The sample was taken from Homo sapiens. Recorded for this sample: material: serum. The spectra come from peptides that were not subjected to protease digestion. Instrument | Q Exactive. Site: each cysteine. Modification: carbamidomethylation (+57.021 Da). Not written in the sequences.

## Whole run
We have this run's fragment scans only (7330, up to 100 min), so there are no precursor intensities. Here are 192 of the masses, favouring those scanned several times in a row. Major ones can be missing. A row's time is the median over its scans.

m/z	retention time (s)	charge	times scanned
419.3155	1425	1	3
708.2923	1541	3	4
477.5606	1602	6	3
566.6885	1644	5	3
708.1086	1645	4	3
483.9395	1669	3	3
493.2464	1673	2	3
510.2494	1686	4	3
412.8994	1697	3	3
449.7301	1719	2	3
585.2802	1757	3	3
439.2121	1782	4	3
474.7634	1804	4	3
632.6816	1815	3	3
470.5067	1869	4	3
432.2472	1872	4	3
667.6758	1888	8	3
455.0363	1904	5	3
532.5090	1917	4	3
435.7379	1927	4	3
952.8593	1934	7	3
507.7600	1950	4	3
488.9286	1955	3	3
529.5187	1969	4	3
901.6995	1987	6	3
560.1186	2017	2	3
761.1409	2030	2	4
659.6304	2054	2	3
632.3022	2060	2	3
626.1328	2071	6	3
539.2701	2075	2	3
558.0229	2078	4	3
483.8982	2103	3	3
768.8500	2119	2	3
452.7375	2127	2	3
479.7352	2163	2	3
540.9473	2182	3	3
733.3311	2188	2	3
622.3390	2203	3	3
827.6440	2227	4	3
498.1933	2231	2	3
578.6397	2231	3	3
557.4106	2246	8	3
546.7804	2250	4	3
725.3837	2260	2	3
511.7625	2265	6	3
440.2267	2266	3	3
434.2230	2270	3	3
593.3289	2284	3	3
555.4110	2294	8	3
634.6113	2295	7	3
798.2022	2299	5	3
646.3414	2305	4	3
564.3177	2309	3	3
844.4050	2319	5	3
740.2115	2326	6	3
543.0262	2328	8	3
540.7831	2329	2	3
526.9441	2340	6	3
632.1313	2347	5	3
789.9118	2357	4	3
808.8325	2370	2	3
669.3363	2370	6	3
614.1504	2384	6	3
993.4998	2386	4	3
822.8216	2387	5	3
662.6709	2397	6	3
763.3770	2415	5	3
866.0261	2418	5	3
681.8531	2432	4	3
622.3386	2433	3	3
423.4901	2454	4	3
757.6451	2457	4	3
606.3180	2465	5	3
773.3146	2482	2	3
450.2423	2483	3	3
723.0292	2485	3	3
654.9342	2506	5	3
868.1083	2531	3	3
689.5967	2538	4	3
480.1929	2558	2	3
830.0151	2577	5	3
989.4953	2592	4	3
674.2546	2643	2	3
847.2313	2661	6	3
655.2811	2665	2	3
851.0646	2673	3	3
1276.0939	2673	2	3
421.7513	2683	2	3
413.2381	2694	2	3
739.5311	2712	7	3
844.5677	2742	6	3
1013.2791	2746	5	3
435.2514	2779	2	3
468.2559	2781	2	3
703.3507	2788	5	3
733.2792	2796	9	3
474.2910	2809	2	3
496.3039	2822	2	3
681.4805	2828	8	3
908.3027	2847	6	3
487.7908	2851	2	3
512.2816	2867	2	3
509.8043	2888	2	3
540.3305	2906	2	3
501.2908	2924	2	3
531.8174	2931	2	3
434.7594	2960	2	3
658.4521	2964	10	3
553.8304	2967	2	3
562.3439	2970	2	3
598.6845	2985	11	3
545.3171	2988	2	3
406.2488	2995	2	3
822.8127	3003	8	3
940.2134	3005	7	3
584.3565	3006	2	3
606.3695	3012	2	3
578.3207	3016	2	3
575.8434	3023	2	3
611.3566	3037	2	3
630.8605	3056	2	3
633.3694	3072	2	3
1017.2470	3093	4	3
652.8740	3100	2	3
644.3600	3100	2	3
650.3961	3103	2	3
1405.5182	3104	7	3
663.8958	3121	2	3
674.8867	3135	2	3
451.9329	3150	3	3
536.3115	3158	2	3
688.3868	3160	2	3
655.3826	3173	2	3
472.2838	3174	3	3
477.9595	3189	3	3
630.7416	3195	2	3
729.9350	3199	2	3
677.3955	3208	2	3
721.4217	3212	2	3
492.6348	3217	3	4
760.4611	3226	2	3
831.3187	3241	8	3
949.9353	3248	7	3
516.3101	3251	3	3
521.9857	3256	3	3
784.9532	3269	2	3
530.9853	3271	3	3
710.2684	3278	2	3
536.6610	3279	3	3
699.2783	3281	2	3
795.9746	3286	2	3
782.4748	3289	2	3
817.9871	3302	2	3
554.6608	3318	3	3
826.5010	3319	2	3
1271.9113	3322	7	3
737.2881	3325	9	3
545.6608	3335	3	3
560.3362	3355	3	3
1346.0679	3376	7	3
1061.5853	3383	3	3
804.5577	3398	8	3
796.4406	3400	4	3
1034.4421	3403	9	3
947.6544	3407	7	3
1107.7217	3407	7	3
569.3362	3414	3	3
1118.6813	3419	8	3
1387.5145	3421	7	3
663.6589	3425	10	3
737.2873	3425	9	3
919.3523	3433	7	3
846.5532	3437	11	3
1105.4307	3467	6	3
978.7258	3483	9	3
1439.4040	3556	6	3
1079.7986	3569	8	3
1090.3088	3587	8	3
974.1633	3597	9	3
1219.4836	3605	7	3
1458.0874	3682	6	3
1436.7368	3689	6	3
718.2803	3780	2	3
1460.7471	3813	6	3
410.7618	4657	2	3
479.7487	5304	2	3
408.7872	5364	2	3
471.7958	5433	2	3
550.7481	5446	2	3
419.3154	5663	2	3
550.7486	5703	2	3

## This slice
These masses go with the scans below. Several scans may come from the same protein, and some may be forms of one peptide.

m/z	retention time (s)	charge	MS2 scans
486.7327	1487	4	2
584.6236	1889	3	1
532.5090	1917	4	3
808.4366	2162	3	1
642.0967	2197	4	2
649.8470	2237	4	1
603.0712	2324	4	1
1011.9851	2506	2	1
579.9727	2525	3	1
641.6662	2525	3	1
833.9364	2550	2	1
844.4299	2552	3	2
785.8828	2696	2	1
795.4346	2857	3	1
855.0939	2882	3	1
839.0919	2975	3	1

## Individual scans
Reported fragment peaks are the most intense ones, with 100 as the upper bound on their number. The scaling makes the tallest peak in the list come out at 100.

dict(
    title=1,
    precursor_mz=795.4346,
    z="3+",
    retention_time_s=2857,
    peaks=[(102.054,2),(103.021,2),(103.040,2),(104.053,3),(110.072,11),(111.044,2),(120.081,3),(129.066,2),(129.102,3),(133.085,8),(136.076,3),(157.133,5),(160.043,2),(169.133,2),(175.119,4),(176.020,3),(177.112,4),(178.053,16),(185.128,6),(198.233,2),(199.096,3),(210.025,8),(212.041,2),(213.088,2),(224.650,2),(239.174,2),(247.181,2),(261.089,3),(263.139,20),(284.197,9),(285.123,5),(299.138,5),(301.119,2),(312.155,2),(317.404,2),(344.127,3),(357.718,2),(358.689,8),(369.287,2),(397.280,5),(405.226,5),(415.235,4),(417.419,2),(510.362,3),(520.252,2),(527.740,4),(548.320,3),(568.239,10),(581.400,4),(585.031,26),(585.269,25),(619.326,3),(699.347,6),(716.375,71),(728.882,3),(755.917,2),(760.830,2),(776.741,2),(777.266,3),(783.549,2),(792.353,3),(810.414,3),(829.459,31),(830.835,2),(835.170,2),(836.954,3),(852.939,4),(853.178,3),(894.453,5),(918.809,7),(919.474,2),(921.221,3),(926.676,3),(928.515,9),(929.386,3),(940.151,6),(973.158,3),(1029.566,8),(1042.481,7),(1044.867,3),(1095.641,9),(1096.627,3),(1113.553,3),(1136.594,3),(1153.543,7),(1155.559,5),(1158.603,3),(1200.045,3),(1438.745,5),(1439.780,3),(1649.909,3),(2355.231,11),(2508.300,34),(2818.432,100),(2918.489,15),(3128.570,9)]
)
Putative peptide: ALVILAKGAEEMETVIPVDVMR
Certainty: near certain, 99%
From: Parkinson disease protein 7 (PARK7, Q99497)
Fragment matches: 102.05 -> imm(E) | 104.05 -> imm(M) | 157.13 -> a_2 | 175.12 -> y_1 | 185.13 -> b_2 | 284.20 -> b_3 | 312.16 -> internal PVD | 358.69 -> y_6²⁺ | 369.29 -> a_4 | 397.28 -> b_4 | 405.23 -> y_3 | 415.24 -> y_7²⁺ | 510.36 -> b_5 | 520.25 -> y_4 | 548.32 -> b_11²⁺ | 581.40 -> b_6 | 619.33 -> y_5 | 699.35 -> y_6-NH3 | 716.38 -> y_6 | 728.88 -> b_14²⁺ | 829.46 -> y_7 | 928.52 -> y_8 | 1029.57 -> y_9 | 1095.64 -> b_11 | 1158.60 -> y_10 | 1438.75 -> b_14-H2O

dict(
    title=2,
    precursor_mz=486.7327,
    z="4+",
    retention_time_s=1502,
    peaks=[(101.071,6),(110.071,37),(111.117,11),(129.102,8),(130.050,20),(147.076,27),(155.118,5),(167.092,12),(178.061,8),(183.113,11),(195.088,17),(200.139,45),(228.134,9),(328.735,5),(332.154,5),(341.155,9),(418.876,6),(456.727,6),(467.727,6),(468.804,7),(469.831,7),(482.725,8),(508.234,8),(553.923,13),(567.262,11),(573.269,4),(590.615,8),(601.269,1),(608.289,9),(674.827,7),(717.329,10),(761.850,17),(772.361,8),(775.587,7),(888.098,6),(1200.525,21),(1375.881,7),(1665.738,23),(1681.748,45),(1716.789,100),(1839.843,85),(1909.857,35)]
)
Putative peptide: NLGHGHKHERDQGHGHQ
Certainty: very likely, 90%
From: Kininogen-1 (KNG1, P01042)
Fragment matches: 101.07 -> imm(Q) | 110.07 -> imm(H) | 130.05 -> y_1-NH3 | 147.08 -> y_1 | 167.09 -> internal GH-CO | 195.09 -> internal GH | 200.14 -> a_2 | 228.13 -> b_2 | 332.15 -> y_6²⁺ | 341.16 -> y_3 | 508.23 -> y_13³⁺ | 553.92 -> y_14³⁺ | 761.85 -> y_13²⁺ | 1200.53 -> y_10 | 1716.79 -> y_15

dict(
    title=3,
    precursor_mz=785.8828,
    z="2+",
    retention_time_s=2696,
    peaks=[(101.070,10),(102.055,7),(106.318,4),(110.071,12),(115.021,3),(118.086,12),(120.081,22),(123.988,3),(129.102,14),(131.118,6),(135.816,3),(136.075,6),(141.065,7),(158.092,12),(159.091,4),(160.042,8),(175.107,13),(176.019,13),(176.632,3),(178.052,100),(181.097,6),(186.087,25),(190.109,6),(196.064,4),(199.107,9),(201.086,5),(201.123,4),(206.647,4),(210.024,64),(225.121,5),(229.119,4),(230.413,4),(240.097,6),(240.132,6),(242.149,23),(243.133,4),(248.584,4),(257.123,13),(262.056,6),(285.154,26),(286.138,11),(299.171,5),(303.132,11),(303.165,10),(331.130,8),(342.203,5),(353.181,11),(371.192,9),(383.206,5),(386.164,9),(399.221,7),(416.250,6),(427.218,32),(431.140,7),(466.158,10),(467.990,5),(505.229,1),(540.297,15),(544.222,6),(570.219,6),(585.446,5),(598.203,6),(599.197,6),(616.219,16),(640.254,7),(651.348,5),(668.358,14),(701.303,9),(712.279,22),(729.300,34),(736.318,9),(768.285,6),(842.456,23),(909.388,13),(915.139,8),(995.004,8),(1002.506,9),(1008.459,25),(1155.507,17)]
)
Putative peptide: NAAEDDLPTVELQGV
Certainty: near certain, 99%
From: Coagulation factor XIII A chain (F13A1, P00488)
Fragment matches: 101.07 -> imm(Q) | 102.06 -> imm(E) | 118.09 -> y_1 | 158.09 -> a_2 | 175.11 -> y_2 | 186.09 -> b_2 | 240.10 -> b_3-NH3 | 257.12 -> b_3 | 285.15 -> y_3-H2O | 286.14 -> y_3-NH3 | 299.17 -> internal LQG | 303.17 -> y_3 | 342.20 -> internal VEL | 353.18 -> internal ELQ-H2O | 371.19 -> internal ELQ | 386.16 -> b_4 | 399.22 -> y_4-NH3 | 416.25 -> y_4 | 427.22 -> internal DLPT | 431.14 -> internal AEDD | 540.30 -> internal PTVEL | 598.20 -> b_6-H2O | 599.20 -> b_6-NH3 | 616.22 -> b_6 | 668.36 -> internal PTVELQ | 701.30 -> a_7 | 712.28 -> b_7-NH3 | 729.30 -> b_7 | 842.46 -> y_8 | 909.39 -> b_9-H2O | 1008.46 -> b_10-H2O | 1155.51 -> b_11

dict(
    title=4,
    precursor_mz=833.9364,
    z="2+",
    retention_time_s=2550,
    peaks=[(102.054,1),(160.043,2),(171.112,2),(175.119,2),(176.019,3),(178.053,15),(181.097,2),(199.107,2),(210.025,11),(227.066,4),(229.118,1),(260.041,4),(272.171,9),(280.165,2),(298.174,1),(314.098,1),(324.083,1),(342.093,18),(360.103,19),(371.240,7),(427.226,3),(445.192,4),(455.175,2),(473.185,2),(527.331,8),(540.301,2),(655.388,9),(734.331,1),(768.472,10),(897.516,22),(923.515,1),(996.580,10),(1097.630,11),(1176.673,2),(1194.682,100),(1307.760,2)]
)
Putative peptide: EDDLPTVELQGVVPR
Certainty: near certain, 99%
From: Coagulation factor XIII A chain (F13A1, P00488)
Fragment matches: 102.05 -> a_1 | 171.11 -> internal PT-CO | 175.12 -> y_1 | 181.10 -> internal PT-H2O | 199.11 -> internal PT | 227.07 -> b_2-H2O | 229.12 -> internal DL | 272.17 -> y_2 | 280.17 -> internal PTV-H2O | 298.17 -> internal PTV | 342.09 -> b_3-H2O | 360.10 -> b_3 | 371.24 -> y_3 | 445.19 -> a_4 | 455.18 -> b_4-H2O | 473.19 -> b_4 | 527.33 -> y_5 | 540.30 -> internal PTVEL | 655.39 -> y_6 | 768.47 -> y_7 | 897.52 -> y_8 | 996.58 -> y_9 | 1097.63 -> y_10 | 1176.67 -> y_11-H2O | 1194.68 -> y_11 | 1307.76 -> y_12

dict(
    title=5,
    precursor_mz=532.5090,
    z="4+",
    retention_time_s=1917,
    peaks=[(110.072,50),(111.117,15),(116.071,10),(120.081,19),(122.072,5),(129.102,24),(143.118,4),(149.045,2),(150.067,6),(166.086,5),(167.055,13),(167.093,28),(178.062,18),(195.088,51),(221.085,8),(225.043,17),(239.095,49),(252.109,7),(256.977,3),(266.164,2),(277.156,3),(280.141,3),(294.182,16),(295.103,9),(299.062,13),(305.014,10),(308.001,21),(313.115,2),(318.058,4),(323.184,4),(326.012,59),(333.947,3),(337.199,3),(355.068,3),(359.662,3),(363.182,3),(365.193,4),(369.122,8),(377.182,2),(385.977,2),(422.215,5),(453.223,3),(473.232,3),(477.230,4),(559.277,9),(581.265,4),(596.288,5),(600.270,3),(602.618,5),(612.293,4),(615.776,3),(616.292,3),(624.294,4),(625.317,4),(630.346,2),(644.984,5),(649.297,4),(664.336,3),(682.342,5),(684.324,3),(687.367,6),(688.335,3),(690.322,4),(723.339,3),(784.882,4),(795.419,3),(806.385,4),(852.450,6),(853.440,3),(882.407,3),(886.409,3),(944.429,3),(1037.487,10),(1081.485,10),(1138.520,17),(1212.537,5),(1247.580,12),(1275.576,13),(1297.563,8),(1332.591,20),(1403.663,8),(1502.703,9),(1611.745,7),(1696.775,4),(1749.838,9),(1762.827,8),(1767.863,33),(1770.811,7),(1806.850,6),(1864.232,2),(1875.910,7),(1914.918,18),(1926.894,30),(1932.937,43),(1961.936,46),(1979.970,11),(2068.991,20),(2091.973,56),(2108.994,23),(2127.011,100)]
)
Putative peptide: GHGLGHGHEQQHGLGHGHKF
Certainty: near certain, 99%
From: Kininogen-1 (KNG1, P01042)
Fragment matches: 110.07 -> imm(H) | 120.08 -> imm(F) | 166.09 -> y_1 | 167.09 -> a_2 | 195.09 -> b_2 | 252.11 -> b_3 | 277.16 -> y_2-NH3 | 280.14 -> b_6²⁺ | 294.18 -> y_2 | 323.18 -> internal GHK | 337.20 -> a_4 | 365.19 -> b_4 | 377.18 -> b_8²⁺ | 422.22 -> b_5 | 559.28 -> b_6 | 616.29 -> b_7 | 625.32 -> y_5 | 644.98 -> y_18³⁺ | 682.34 -> y_6 | 723.34 -> b_14²⁺ | 784.88 -> y_14²⁺ | 795.42 -> y_7 | 852.45 -> y_8 | 882.41 -> b_9 | 1138.52 -> b_11 | 1247.58 -> a_12 | 1275.58 -> b_12 | 1332.59 -> b_13 | 1502.70 -> b_15 | 1696.78 -> b_17 | 1762.83 -> y_16 | 1875.91 -> y_17 | 1914.92 -> y_18-H2O | 1932.94 -> y_18 | 1961.94 -> b_19 | 2127.01 -> parent

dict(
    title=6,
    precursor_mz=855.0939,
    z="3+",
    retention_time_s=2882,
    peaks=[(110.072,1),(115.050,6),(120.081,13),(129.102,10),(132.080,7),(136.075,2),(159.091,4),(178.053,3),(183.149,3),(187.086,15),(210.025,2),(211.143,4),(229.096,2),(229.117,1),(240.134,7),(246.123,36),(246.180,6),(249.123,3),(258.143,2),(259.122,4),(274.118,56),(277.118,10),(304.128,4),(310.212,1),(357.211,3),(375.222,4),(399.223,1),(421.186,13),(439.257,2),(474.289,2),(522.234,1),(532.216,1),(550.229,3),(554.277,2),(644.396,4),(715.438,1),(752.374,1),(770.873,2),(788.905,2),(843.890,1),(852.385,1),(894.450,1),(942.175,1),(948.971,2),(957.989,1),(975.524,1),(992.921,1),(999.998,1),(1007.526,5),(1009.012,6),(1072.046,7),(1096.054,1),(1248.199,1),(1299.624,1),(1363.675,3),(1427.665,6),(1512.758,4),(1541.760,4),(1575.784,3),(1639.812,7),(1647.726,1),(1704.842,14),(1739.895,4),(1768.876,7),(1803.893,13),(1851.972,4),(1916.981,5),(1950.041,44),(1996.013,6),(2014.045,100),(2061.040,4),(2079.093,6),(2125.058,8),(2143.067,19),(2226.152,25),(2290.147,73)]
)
Putative peptide: SWFEPLVEDM(+15.99)QRQWAGLVEKV
Certainty: very likely, 95%
From: Apolipoprotein E (APOE, P02649)
Fragment matches: 120.08 -> imm(F) | 159.09 -> imm(W) | 183.15 -> internal PL-CO | 211.14 -> internal PL | 229.12 -> internal VE | 240.13 -> internal EK-H2O | 246.12 -> a_2 | 246.18 -> y_2 | 249.12 -> internal FE-CO | 258.14 -> internal EK | 274.12 -> b_2 | 277.12 -> internal FE | 310.21 -> internal PLV | 357.21 -> y_3-H2O | 375.22 -> y_3 | 399.22 -> internal GLVE | 421.19 -> b_3 | 439.26 -> internal EPLV | 474.29 -> y_4 | 522.23 -> a_4 | 532.22 -> b_4-H2O | 550.23 -> b_4 | 554.28 -> internal PLVED | 644.40 -> y_6 | 715.44 -> y_7 | 975.52 -> y_17-CH4SO²⁺ | 1007.53 -> y_17²⁺ | 1072.05 -> y_18²⁺ | 1575.78 -> y_13 | 1704.84 -> y_14 | 1739.90 -> y_15-CH4SO | 1803.89 -> y_15 | 1916.98 -> y_16 | 1950.04 -> y_17-CH4SO | 1996.01 -> y_17-H2O | 2014.05 -> y_17 | 2079.09 -> y_18-CH4SO | 2125.06 -> y_18-H2O | 2143.07 -> y_18 | 2226.15 -> y_19-CH4SO | 2290.15 -> y_19

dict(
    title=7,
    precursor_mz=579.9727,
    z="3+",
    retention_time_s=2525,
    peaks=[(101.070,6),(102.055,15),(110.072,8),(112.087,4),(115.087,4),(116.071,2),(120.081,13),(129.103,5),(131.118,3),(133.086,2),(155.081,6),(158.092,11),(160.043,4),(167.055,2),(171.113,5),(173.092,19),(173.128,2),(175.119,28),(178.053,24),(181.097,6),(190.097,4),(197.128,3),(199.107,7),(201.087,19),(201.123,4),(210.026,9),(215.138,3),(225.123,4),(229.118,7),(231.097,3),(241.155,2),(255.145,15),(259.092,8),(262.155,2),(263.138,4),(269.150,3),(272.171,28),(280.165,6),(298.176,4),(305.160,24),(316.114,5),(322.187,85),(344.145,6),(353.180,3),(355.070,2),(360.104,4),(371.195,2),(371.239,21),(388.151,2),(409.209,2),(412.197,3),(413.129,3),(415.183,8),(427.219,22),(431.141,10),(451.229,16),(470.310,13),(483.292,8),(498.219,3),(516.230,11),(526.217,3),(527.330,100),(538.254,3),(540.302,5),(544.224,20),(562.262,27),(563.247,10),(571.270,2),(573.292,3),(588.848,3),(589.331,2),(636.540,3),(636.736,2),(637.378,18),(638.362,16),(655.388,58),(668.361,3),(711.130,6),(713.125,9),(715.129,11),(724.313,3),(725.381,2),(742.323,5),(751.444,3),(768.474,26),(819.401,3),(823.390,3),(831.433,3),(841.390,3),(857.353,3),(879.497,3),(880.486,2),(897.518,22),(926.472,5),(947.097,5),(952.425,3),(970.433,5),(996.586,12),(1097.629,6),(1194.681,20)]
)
Against scan 4, the neutral mass is about 71.04 Da heavier. Recurring here: that scan's y_3, y_5, y_6, y_7, y_8, y_9, y_10 and y_11. Shifted by that mass: that scan's b_3 to 431.14 (b_4 here), b_4 to 544.22 (b_5 here).
Putative peptide: AEDDLPTVELQGVVPR
Certainty: near certain, 99%
From: Coagulation factor XIII A chain (F13A1, P00488)
Fragment matches: 101.07 -> imm(Q) | 102.06 -> imm(E) | 112.09 -> imm(R-NH3) | 158.09 -> y_1-NH3 | 171.11 -> internal PT-CO | 173.09 -> a_2 | 173.13 -> internal TV-CO | 175.12 -> y_1 | 181.10 -> internal PT-H2O | 197.13 -> internal VP | 199.11 -> internal PT | 201.09 -> b_2 | 201.12 -> internal TV | 229.12 -> internal DL | 255.15 -> y_2-NH3 | 272.17 -> y_2 | 280.17 -> internal PTV-H2O | 298.18 -> internal PTV | 316.11 -> b_3 | 344.15 -> internal DDL | 353.18 -> internal ELQ-H2O | 360.10 -> internal EDD | 371.20 -> internal ELQ | 371.24 -> y_3 | 413.13 -> b_4-H2O | 427.22 -> internal DLPT | 431.14 -> b_4 | 470.31 -> y_4 | 516.23 -> a_5 | 526.22 -> b_5-H2O | 527.33 -> y_5 | 540.30 -> internal PTVEL | 544.22 -> b_5 | 588.85 -> y_11-H2O²⁺ | 589.33 -> y_11-NH3²⁺ | 638.36 -> y_6-NH3 | 655.39 -> y_6 | 668.36 -> internal PTVELQ | 724.31 -> b_7-H2O | 742.32 -> b_7 | 751.44 -> y_7-NH3 | 768.47 -> y_7 | 823.39 -> b_8-H2O | 841.39 -> b_8 | 879.50 -> y_8-H2O | 880.49 -> y_8-NH3 | 897.52 -> y_8 | 952.43 -> b_9-H2O | 970.43 -> b_9 | 996.59 -> y_9 | 1097.63 -> y_10 | 1194.68 -> y_11

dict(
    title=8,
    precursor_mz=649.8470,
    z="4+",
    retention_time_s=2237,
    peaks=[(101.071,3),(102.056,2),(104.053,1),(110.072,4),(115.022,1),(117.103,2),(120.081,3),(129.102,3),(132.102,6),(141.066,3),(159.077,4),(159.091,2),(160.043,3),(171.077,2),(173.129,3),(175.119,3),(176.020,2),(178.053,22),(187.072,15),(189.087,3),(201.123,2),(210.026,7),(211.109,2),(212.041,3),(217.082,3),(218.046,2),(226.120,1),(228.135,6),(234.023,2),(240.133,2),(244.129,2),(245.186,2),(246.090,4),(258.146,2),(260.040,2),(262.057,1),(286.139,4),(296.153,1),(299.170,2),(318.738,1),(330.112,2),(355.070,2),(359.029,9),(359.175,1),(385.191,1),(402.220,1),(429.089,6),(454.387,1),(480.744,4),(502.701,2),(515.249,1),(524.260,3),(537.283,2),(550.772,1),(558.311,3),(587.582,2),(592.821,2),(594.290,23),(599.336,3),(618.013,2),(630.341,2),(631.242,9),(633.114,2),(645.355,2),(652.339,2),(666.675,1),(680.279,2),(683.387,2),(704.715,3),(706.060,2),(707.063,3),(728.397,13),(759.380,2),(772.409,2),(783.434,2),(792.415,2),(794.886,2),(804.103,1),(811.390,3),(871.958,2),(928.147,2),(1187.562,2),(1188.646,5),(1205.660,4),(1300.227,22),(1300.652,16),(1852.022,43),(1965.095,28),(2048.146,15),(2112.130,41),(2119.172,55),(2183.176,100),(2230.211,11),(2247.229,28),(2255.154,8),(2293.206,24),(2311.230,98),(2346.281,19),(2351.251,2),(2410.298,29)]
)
Putative peptide: GEVQAM(+15.99)LGQSTEELRVRLASHLR
Certainty: very likely, 90%
From: Apolipoprotein E (APOE, P02649)
Fragment matches: 101.07 -> imm(Q) | 102.06 -> imm(E) | 104.05 -> imm(M) | 110.07 -> imm(H) | 159.08 -> a_2 | 171.08 -> internal ST-H2O | 175.12 -> y_1 | 187.07 -> b_2 | 189.09 -> internal ST | 228.14 -> internal VQ | 258.15 -> a_3 | 286.14 -> b_3 | 299.17 -> internal VQA | 618.01 -> y_16³⁺ | 645.36 -> parent-H2O⁴⁺ | 704.72 -> y_18³⁺ | 728.40 -> y_19³⁺ | 804.10 -> y_21³⁺ | 1205.66 -> y_21²⁺ | 1852.02 -> y_16 | 1965.10 -> y_17 | 2048.15 -> y_18-CH4SO | 2112.13 -> y_18 | 2119.17 -> y_19-CH4SO | 2183.18 -> y_19 | 2247.23 -> y_20-CH4SO | 2293.21 -> y_20-H2O | 2311.23 -> y_20 | 2410.30 -> y_21

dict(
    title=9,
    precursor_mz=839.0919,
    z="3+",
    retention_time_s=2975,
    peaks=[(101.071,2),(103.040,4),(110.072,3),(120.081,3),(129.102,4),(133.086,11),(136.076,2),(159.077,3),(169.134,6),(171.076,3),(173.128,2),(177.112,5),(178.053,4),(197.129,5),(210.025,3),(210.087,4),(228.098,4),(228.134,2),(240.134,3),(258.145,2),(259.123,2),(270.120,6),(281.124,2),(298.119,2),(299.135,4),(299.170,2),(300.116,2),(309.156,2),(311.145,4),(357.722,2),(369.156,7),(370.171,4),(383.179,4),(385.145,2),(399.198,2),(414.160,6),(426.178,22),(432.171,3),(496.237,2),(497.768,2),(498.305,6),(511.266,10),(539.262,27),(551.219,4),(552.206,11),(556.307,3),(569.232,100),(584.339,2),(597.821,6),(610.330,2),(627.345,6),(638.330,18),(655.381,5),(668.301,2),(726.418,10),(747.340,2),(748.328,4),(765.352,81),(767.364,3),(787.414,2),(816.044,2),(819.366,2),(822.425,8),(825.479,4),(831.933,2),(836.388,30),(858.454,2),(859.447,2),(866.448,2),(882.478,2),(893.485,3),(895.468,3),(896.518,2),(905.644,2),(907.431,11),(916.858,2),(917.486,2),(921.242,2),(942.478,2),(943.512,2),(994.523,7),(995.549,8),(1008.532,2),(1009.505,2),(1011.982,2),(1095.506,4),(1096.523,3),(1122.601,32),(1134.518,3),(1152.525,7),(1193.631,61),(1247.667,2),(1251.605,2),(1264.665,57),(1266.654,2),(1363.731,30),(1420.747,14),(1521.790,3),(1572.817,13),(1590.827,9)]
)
Putative peptide: ESLHAKIDEAVAVLQAHQAMEQP
Certainty: toss-up, 60%
Next best: another sequence or form - toss-up, 40%
From: Polyadenylate-binding protein 1-like (PABPC1L, Q4VXU2), if the peptide is right
Fragment matches: 101.07 -> imm(Q) | 110.07 -> imm(H) | 539.26 -> b_10-NH3²⁺ | 1134.52 -> y_10-H2O | 1152.53 -> y_10 | 1193.63 -> b_11 | 1251.61 -> y_11 | 1264.67 -> b_12 | 1363.73 -> b_13

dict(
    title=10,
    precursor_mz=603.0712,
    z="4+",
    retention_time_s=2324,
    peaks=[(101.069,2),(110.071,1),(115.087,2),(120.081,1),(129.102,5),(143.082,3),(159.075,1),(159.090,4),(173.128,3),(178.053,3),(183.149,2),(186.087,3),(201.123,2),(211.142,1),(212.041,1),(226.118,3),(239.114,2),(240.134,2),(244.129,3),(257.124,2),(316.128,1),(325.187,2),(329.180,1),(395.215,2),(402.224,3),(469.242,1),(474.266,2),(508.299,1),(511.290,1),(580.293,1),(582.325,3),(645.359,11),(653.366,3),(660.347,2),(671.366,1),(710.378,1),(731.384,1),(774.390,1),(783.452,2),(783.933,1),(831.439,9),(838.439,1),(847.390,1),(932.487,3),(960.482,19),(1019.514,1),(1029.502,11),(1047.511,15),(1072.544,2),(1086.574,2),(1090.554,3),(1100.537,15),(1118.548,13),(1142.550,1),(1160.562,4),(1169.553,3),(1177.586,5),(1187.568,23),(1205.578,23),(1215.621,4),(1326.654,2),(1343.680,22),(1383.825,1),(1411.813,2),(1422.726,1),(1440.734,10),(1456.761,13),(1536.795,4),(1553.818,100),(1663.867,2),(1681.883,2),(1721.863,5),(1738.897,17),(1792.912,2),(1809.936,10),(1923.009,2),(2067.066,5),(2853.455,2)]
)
Putative peptide: AATVGSLAGQPLQERAQAWGERL
Certainty: near certain, 99%
From: Apolipoprotein E (APOE, P02649)
Fragment matches: 115.09 -> a_2 | 143.08 -> b_2 | 159.09 -> imm(W) | 173.13 -> internal TV-CO | 183.15 -> internal PL-CO | 186.09 -> internal GQ | 201.12 -> internal TV | 211.14 -> internal PL | 226.12 -> b_3-H2O | 244.13 -> b_3 | 257.12 -> internal AGQ | 325.19 -> b_4-H2O | 329.18 -> internal ATVG | 469.24 -> b_6-H2O | 474.27 -> y_4 | 582.33 -> b_7-H2O | 653.37 -> b_8-H2O | 660.35 -> y_5 | 671.37 -> b_8 | 710.38 -> b_9-H2O | 731.38 -> y_6 | 831.44 -> b_17-NH3²⁺ | 838.44 -> b_10-H2O | 1086.57 -> y_9 | 1215.62 -> y_10 | 1326.65 -> y_11-NH3 | 1343.68 -> y_11 | 1456.76 -> y_12 | 1536.80 -> y_13-NH3 | 1553.82 -> y_13 | 1663.87 -> y_14-H2O | 1681.88 -> y_14 | 1721.86 -> y_15-NH3 | 1738.90 -> y_15 | 1792.91 -> y_16-NH3 | 1809.94 -> y_16 | 1923.01 -> y_17 | 2067.07 -> y_19

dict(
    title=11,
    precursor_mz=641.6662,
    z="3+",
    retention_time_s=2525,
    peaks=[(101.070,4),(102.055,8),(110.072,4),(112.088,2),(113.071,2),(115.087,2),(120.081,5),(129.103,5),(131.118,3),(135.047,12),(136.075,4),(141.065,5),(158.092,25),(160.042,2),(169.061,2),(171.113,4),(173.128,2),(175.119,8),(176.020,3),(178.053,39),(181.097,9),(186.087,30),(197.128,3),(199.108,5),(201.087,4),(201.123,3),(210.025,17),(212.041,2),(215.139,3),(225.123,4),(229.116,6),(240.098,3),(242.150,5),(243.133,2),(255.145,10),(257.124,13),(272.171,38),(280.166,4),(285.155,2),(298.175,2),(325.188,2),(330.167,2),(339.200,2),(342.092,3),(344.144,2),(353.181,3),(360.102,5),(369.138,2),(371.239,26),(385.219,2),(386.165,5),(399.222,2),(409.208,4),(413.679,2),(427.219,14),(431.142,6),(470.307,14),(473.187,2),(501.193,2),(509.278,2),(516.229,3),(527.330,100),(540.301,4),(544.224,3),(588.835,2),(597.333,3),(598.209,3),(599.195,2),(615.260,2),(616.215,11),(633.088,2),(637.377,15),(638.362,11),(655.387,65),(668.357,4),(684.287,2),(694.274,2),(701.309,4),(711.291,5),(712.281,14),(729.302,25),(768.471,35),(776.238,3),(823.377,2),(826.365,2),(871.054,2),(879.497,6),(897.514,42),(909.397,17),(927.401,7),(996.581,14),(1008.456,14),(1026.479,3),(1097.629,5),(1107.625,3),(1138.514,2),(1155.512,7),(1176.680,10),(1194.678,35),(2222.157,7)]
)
Against scan 7, the neutral mass is about 185.08 Da heavier. The peaks in common include that scan's y_4, y_5, y_6, y_7, y_8, y_9, y_10 and y_11. Moved by the same mass: scan 7's b_2 to 386.17 (b_4 here), b_3 to 501.19 (b_5 here), b_4 to 616.22 (b_6 here), b_5 to 729.30 (b_7 here), b_7 to 927.40 (b_9 here).
Putative peptide: NAAEDDLPTVELQGVVPR
Certainty: near certain, 99%
From: Coagulation factor XIII A chain (F13A1, P00488)
Fragment matches: 101.07 -> imm(Q) | 102.06 -> imm(E) | 112.09 -> imm(R-NH3) | 158.09 -> a_2 | 169.06 -> b_2-NH3 | 171.11 -> internal PT-CO | 173.13 -> internal TV-CO | 175.12 -> y_1 | 181.10 -> internal PT-H2O | 186.09 -> b_2 | 197.13 -> internal VP | 199.11 -> internal PT | 201.09 -> internal AE | 201.12 -> internal TV | 215.14 -> internal EL-CO | 225.12 -> internal EL-H2O | 229.12 -> internal DL | 240.10 -> b_3-NH3 | 242.15 -> internal LQ | 243.13 -> internal EL | 255.15 -> y_2-NH3 | 257.12 -> b_3 | 272.17 -> y_2 | 280.17 -> internal PTV-H2O | 285.16 -> internal QGV | 298.18 -> internal PTV | 330.17 -> internal TVE | 342.09 -> internal EDD-H2O | 344.14 -> internal DDL | 360.10 -> internal EDD | 369.14 -> b_4-NH3 | 371.24 -> y_3 | 386.17 -> b_4 | 427.22 -> internal DLPT | 431.14 -> internal AEDD | 470.31 -> y_4 | 473.19 -> internal EDDL | 501.19 -> b_5 | 527.33 -> y_5 | 540.30 -> internal PTVEL | 588.84 -> y_11-H2O²⁺ | 598.21 -> b_6-H2O | 599.20 -> b_6-NH3 | 616.22 -> b_6 | 638.36 -> y_6-NH3 | 655.39 -> y_6 | 668.36 -> internal PTVELQ | 701.31 -> a_7 | 711.29 -> b_7-H2O | 712.28 -> b_7-NH3 | 729.30 -> b_7 | 768.47 -> y_7 | 879.50 -> y_8-H2O | 897.51 -> y_8 | 909.40 -> b_9-H2O | 927.40 -> b_9 | 996.58 -> y_9 | 1008.46 -> b_10-H2O | 1026.48 -> b_10 | 1097.63 -> y_10 | 1155.51 -> b_11 | 1176.68 -> y_11-H2O | 1194.68 -> y_11

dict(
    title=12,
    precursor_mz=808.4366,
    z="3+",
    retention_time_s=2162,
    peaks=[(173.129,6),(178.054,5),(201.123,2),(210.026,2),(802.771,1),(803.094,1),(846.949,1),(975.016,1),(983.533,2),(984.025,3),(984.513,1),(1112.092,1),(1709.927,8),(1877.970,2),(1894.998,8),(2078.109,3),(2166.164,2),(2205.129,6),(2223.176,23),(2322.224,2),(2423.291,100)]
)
Putative peptide: TVGSLAGQPLQERAQAWGERLR
Certainty: very likely, 90%
From: Apolipoprotein E (APOE, P02649)
Fragment matches: 173.13 -> a_2 | 201.12 -> b_2 | 802.77 -> parent-NH3³⁺ | 846.95 -> y_14-NH3²⁺ | 975.02 -> y_17-NH3²⁺ | 983.53 -> y_17²⁺ | 1112.09 -> y_20²⁺ | 1709.93 -> y_14 | 1877.97 -> y_16-NH3 | 1895.00 -> y_16 | 2166.16 -> y_19 | 2205.13 -> y_20-H2O | 2223.18 -> y_20 | 2322.22 -> y_21 | 2423.29 -> parent

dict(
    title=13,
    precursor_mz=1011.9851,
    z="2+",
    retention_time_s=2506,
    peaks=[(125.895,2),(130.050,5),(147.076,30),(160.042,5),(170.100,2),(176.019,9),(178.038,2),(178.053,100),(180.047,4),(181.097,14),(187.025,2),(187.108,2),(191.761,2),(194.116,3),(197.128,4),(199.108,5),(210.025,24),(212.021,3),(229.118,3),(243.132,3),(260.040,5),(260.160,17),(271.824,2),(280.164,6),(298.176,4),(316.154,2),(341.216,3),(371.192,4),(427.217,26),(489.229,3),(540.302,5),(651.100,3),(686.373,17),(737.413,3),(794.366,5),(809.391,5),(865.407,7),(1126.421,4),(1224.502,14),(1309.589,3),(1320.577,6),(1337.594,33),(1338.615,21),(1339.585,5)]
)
Putative peptide: VPPNNSNAAEDDLPTVELQ
Certainty: very likely, 90%
From: Coagulation factor XIII A chain (F13A1, P00488)
Fragment matches: 130.05 -> y_1-NH3 | 147.08 -> y_1 | 197.13 -> b_2 | 243.13 -> y_2-NH3 | 260.16 -> y_2 | 280.16 -> internal PTV-H2O | 298.18 -> internal PTV | 371.19 -> y_3-H2O | 427.22 -> internal DLPT | 540.30 -> internal PTVEL | 686.37 -> y_6 | 865.41 -> b_9 | 1224.50 -> b_12 | 1320.58 -> b_13-NH3 | 1337.59 -> b_13

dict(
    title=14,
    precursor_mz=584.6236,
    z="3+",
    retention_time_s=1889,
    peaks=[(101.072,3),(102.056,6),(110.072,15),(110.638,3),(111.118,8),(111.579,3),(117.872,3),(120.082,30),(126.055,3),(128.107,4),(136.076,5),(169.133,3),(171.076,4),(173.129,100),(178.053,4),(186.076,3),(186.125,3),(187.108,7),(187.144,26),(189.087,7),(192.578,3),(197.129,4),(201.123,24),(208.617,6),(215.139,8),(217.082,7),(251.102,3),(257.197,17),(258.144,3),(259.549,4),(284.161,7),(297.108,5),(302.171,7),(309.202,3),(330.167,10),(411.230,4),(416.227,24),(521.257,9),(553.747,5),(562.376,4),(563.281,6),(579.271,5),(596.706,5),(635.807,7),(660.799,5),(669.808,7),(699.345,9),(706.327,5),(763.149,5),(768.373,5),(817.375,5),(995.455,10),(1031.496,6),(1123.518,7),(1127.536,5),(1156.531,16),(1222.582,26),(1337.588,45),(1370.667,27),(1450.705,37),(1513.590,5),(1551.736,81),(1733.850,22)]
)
Putative peptide: SLTLDVQGRENNKDY
Certainty: near certain, 99%
From: Vascular cell adhesion protein 1 (VCAM1, P19320)
Fragment matches: 101.07 -> imm(Q) | 102.06 -> imm(E) | 136.08 -> imm(Y) | 173.13 -> a_2 | 187.14 -> internal LT-CO | 197.13 -> internal LT-H2O | 201.12 -> b_2 | 215.14 -> internal LT | 284.16 -> b_3-H2O | 297.11 -> y_2 | 302.17 -> b_3 | 330.17 -> internal TLD | 553.75 -> y_9-NH3²⁺ | 660.80 -> y_11-NH3²⁺ | 995.46 -> y_8 | 1123.52 -> y_9 | 1222.58 -> y_10 | 1450.71 -> y_12 | 1551.74 -> y_13

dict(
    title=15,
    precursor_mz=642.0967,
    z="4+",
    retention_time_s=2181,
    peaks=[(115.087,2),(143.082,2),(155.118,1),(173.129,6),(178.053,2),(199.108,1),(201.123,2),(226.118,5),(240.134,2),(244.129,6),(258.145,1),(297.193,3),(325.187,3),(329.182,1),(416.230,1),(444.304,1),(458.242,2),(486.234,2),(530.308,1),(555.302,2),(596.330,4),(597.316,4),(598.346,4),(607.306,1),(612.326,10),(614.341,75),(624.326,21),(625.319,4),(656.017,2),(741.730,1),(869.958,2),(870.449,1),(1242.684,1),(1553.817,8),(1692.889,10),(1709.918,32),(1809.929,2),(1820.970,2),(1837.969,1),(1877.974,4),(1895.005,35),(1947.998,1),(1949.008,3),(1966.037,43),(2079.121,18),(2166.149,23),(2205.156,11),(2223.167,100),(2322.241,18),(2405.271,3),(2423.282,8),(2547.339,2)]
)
Compared with scan 12, the neutral mass is about 142.07 Da heavier. Recurring here: scan 12's y_14, y_16, y_19, y_20 and y_21.
Putative peptide: AATVGSLAGQPLQERAQAWGERLR
Certainty: very likely, 90%
From: Apolipoprotein E (APOE, P02649)
Fragment matches: 115.09 -> a_2 | 143.08 -> b_2 | 173.13 -> internal TV-CO | 201.12 -> internal TV | 226.12 -> b_3-H2O | 240.13 -> internal TVG-H2O | 244.13 -> b_3 | 258.15 -> internal TVG | 325.19 -> b_4-H2O | 329.18 -> internal ATVG | 444.30 -> y_3 | 656.02 -> y_17³⁺ | 741.73 -> y_20³⁺ | 1242.68 -> y_10 | 1692.89 -> y_14-NH3 | 1709.92 -> y_14 | 1837.97 -> y_15 | 1877.97 -> y_16-NH3 | 1895.01 -> y_16 | 1949.01 -> y_17-NH3 | 1966.04 -> y_17 | 2079.12 -> y_18 | 2166.15 -> y_19 | 2205.16 -> y_20-H2O | 2223.17 -> y_20 | 2322.24 -> y_21 | 2405.27 -> y_22-H2O | 2423.28 -> y_22

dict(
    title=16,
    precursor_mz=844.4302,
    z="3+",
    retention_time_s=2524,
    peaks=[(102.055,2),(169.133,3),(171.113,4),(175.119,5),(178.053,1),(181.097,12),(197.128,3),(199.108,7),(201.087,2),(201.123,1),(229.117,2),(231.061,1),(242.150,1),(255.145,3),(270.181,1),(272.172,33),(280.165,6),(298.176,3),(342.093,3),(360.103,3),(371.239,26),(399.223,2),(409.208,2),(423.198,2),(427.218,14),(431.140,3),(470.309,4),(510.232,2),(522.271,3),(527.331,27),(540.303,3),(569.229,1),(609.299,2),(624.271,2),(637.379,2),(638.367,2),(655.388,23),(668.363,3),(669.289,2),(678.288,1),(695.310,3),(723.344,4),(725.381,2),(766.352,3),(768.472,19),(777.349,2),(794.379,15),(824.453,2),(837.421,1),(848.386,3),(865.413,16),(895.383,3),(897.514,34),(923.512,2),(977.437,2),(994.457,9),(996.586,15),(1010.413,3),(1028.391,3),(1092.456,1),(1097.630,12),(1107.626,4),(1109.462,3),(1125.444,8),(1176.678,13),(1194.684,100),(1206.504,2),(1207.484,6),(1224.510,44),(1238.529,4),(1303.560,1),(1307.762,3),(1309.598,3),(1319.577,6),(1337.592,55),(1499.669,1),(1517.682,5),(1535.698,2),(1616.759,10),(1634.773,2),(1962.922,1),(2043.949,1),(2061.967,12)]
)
Compared with scan 13, the neutral mass is about 508.31 Da heavier. Shared peaks include that scan's b_2, b_9, b_12 and b_13. Shifted by that mass: scan 13's y_1 to 655.39 (y_6 here), y_2 to 768.47 (y_7 here), y_6 to 1194.68 (y_11 here).
Putative peptide: VPPNNSNAAEDDLPTVELQGVVPR
Certainty: very likely, 95%
From: Coagulation factor XIII A chain (F13A1, P00488)
Fragment matches: 102.06 -> imm(E) | 169.13 -> a_2 | 171.11 -> internal PT-CO | 175.12 -> y_1 | 181.10 -> internal PT-H2O | 197.13 -> b_2 | 199.11 -> internal PT | 201.09 -> internal AE | 201.12 -> internal TV | 229.12 -> internal DL | 231.06 -> internal DD | 242.15 -> internal LQ | 255.15 -> y_2-NH3 | 272.17 -> y_2 | 280.17 -> internal PTV-H2O | 298.18 -> internal PTV | 342.09 -> internal EDD-H2O | 360.10 -> internal EDD | 371.24 -> y_3 | 423.20 -> internal PPNN | 427.22 -> internal DLPT | 431.14 -> internal AEDD | 470.31 -> y_4 | 510.23 -> internal PPNNS | 522.27 -> b_5 | 527.33 -> y_5 | 540.30 -> internal PTVEL | 609.30 -> b_6 | 624.27 -> internal PPNNSN | 638.37 -> y_6-NH3 | 655.39 -> y_6 | 668.36 -> internal PTVELQ | 723.34 -> b_7 | 768.47 -> y_7 | 777.35 -> b_8-NH3 | 794.38 -> b_8 | 837.42 -> a_9 | 848.39 -> b_9-NH3 | 865.41 -> b_9 | 897.51 -> y_8 | 977.44 -> b_10-NH3 | 994.46 -> b_10 | 996.59 -> y_9 | 1092.46 -> b_11-NH3 | 1097.63 -> y_10 | 1176.68 -> y_11-H2O | 1194.68 -> y_11 | 1206.50 -> b_12-H2O | 1207.48 -> b_12-NH3 | 1224.51 -> b_12 | 1307.76 -> y_12 | 1309.60 -> a_13 | 1319.58 -> b_13-H2O | 1337.59 -> b_13 | 1517.68 -> b_15-H2O | 1535.70 -> b_15 | 1616.76 -> b_16-H2O | 1634.77 -> b_16 | 2043.95 -> b_20-H2O | 2061.97 -> b_20

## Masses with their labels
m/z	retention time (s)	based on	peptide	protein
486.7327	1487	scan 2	NLGHGHKHERDQGHGHQ	KNG1
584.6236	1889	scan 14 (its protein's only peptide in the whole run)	SLTLDVQGRENNKDY	VCAM1 (rests on one peptide)
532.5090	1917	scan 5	GHGLGHGHEQQHGLGHGHKF	KNG1
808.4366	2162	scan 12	TVGSLAGQPLQERAQAWGERLR	APOE
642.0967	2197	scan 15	AATVGSLAGQPLQERAQAWGERLR	APOE
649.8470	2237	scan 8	GEVQAM(+15.99)LGQSTEELRVRLASHLR	APOE
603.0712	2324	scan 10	AATVGSLAGQPLQERAQAWGERL	APOE
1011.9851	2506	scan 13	VPPNNSNAAEDDLPTVELQ	F13A1
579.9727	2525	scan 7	AEDDLPTVELQGVVPR	F13A1
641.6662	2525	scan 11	NAAEDDLPTVELQGVVPR	F13A1
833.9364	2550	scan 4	EDDLPTVELQGVVPR	F13A1
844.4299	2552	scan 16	VPPNNSNAAEDDLPTVELQGVVPR	F13A1
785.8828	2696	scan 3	NAAEDDLPTVELQGV	F13A1
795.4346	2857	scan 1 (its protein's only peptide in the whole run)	ALVILAKGAEEMETVIPVDVMR	PARK7 (rests on one peptide)
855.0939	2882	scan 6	SWFEPLVEDM(+15.99)QRQWAGLVEKV	APOE
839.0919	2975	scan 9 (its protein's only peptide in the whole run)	ESLHAKIDEAVAVLQAHQAMEQP (uncertain)	PABPC1L, if the peptide is right (rests on one peptide)

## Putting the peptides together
- Scans 2 and 5: 2 peptides of Kininogen-1 (KNG1, P01042). These scans cover residues 440-456 and 458-477 of its 644 residues.
- Scans 3, 4, 7, 11, 13 and 16: 6 peptides of Coagulation factor XIII A chain (F13A1, P00488). These scans cover residues 15-38 of its 732 residues.
- Scans 6, 8, 10, 12 and 15: 5 peptides of Apolipoprotein E (APOE, P02649). These scans cover residues 138-160, 210-233 and 281-301 of its 317 residues.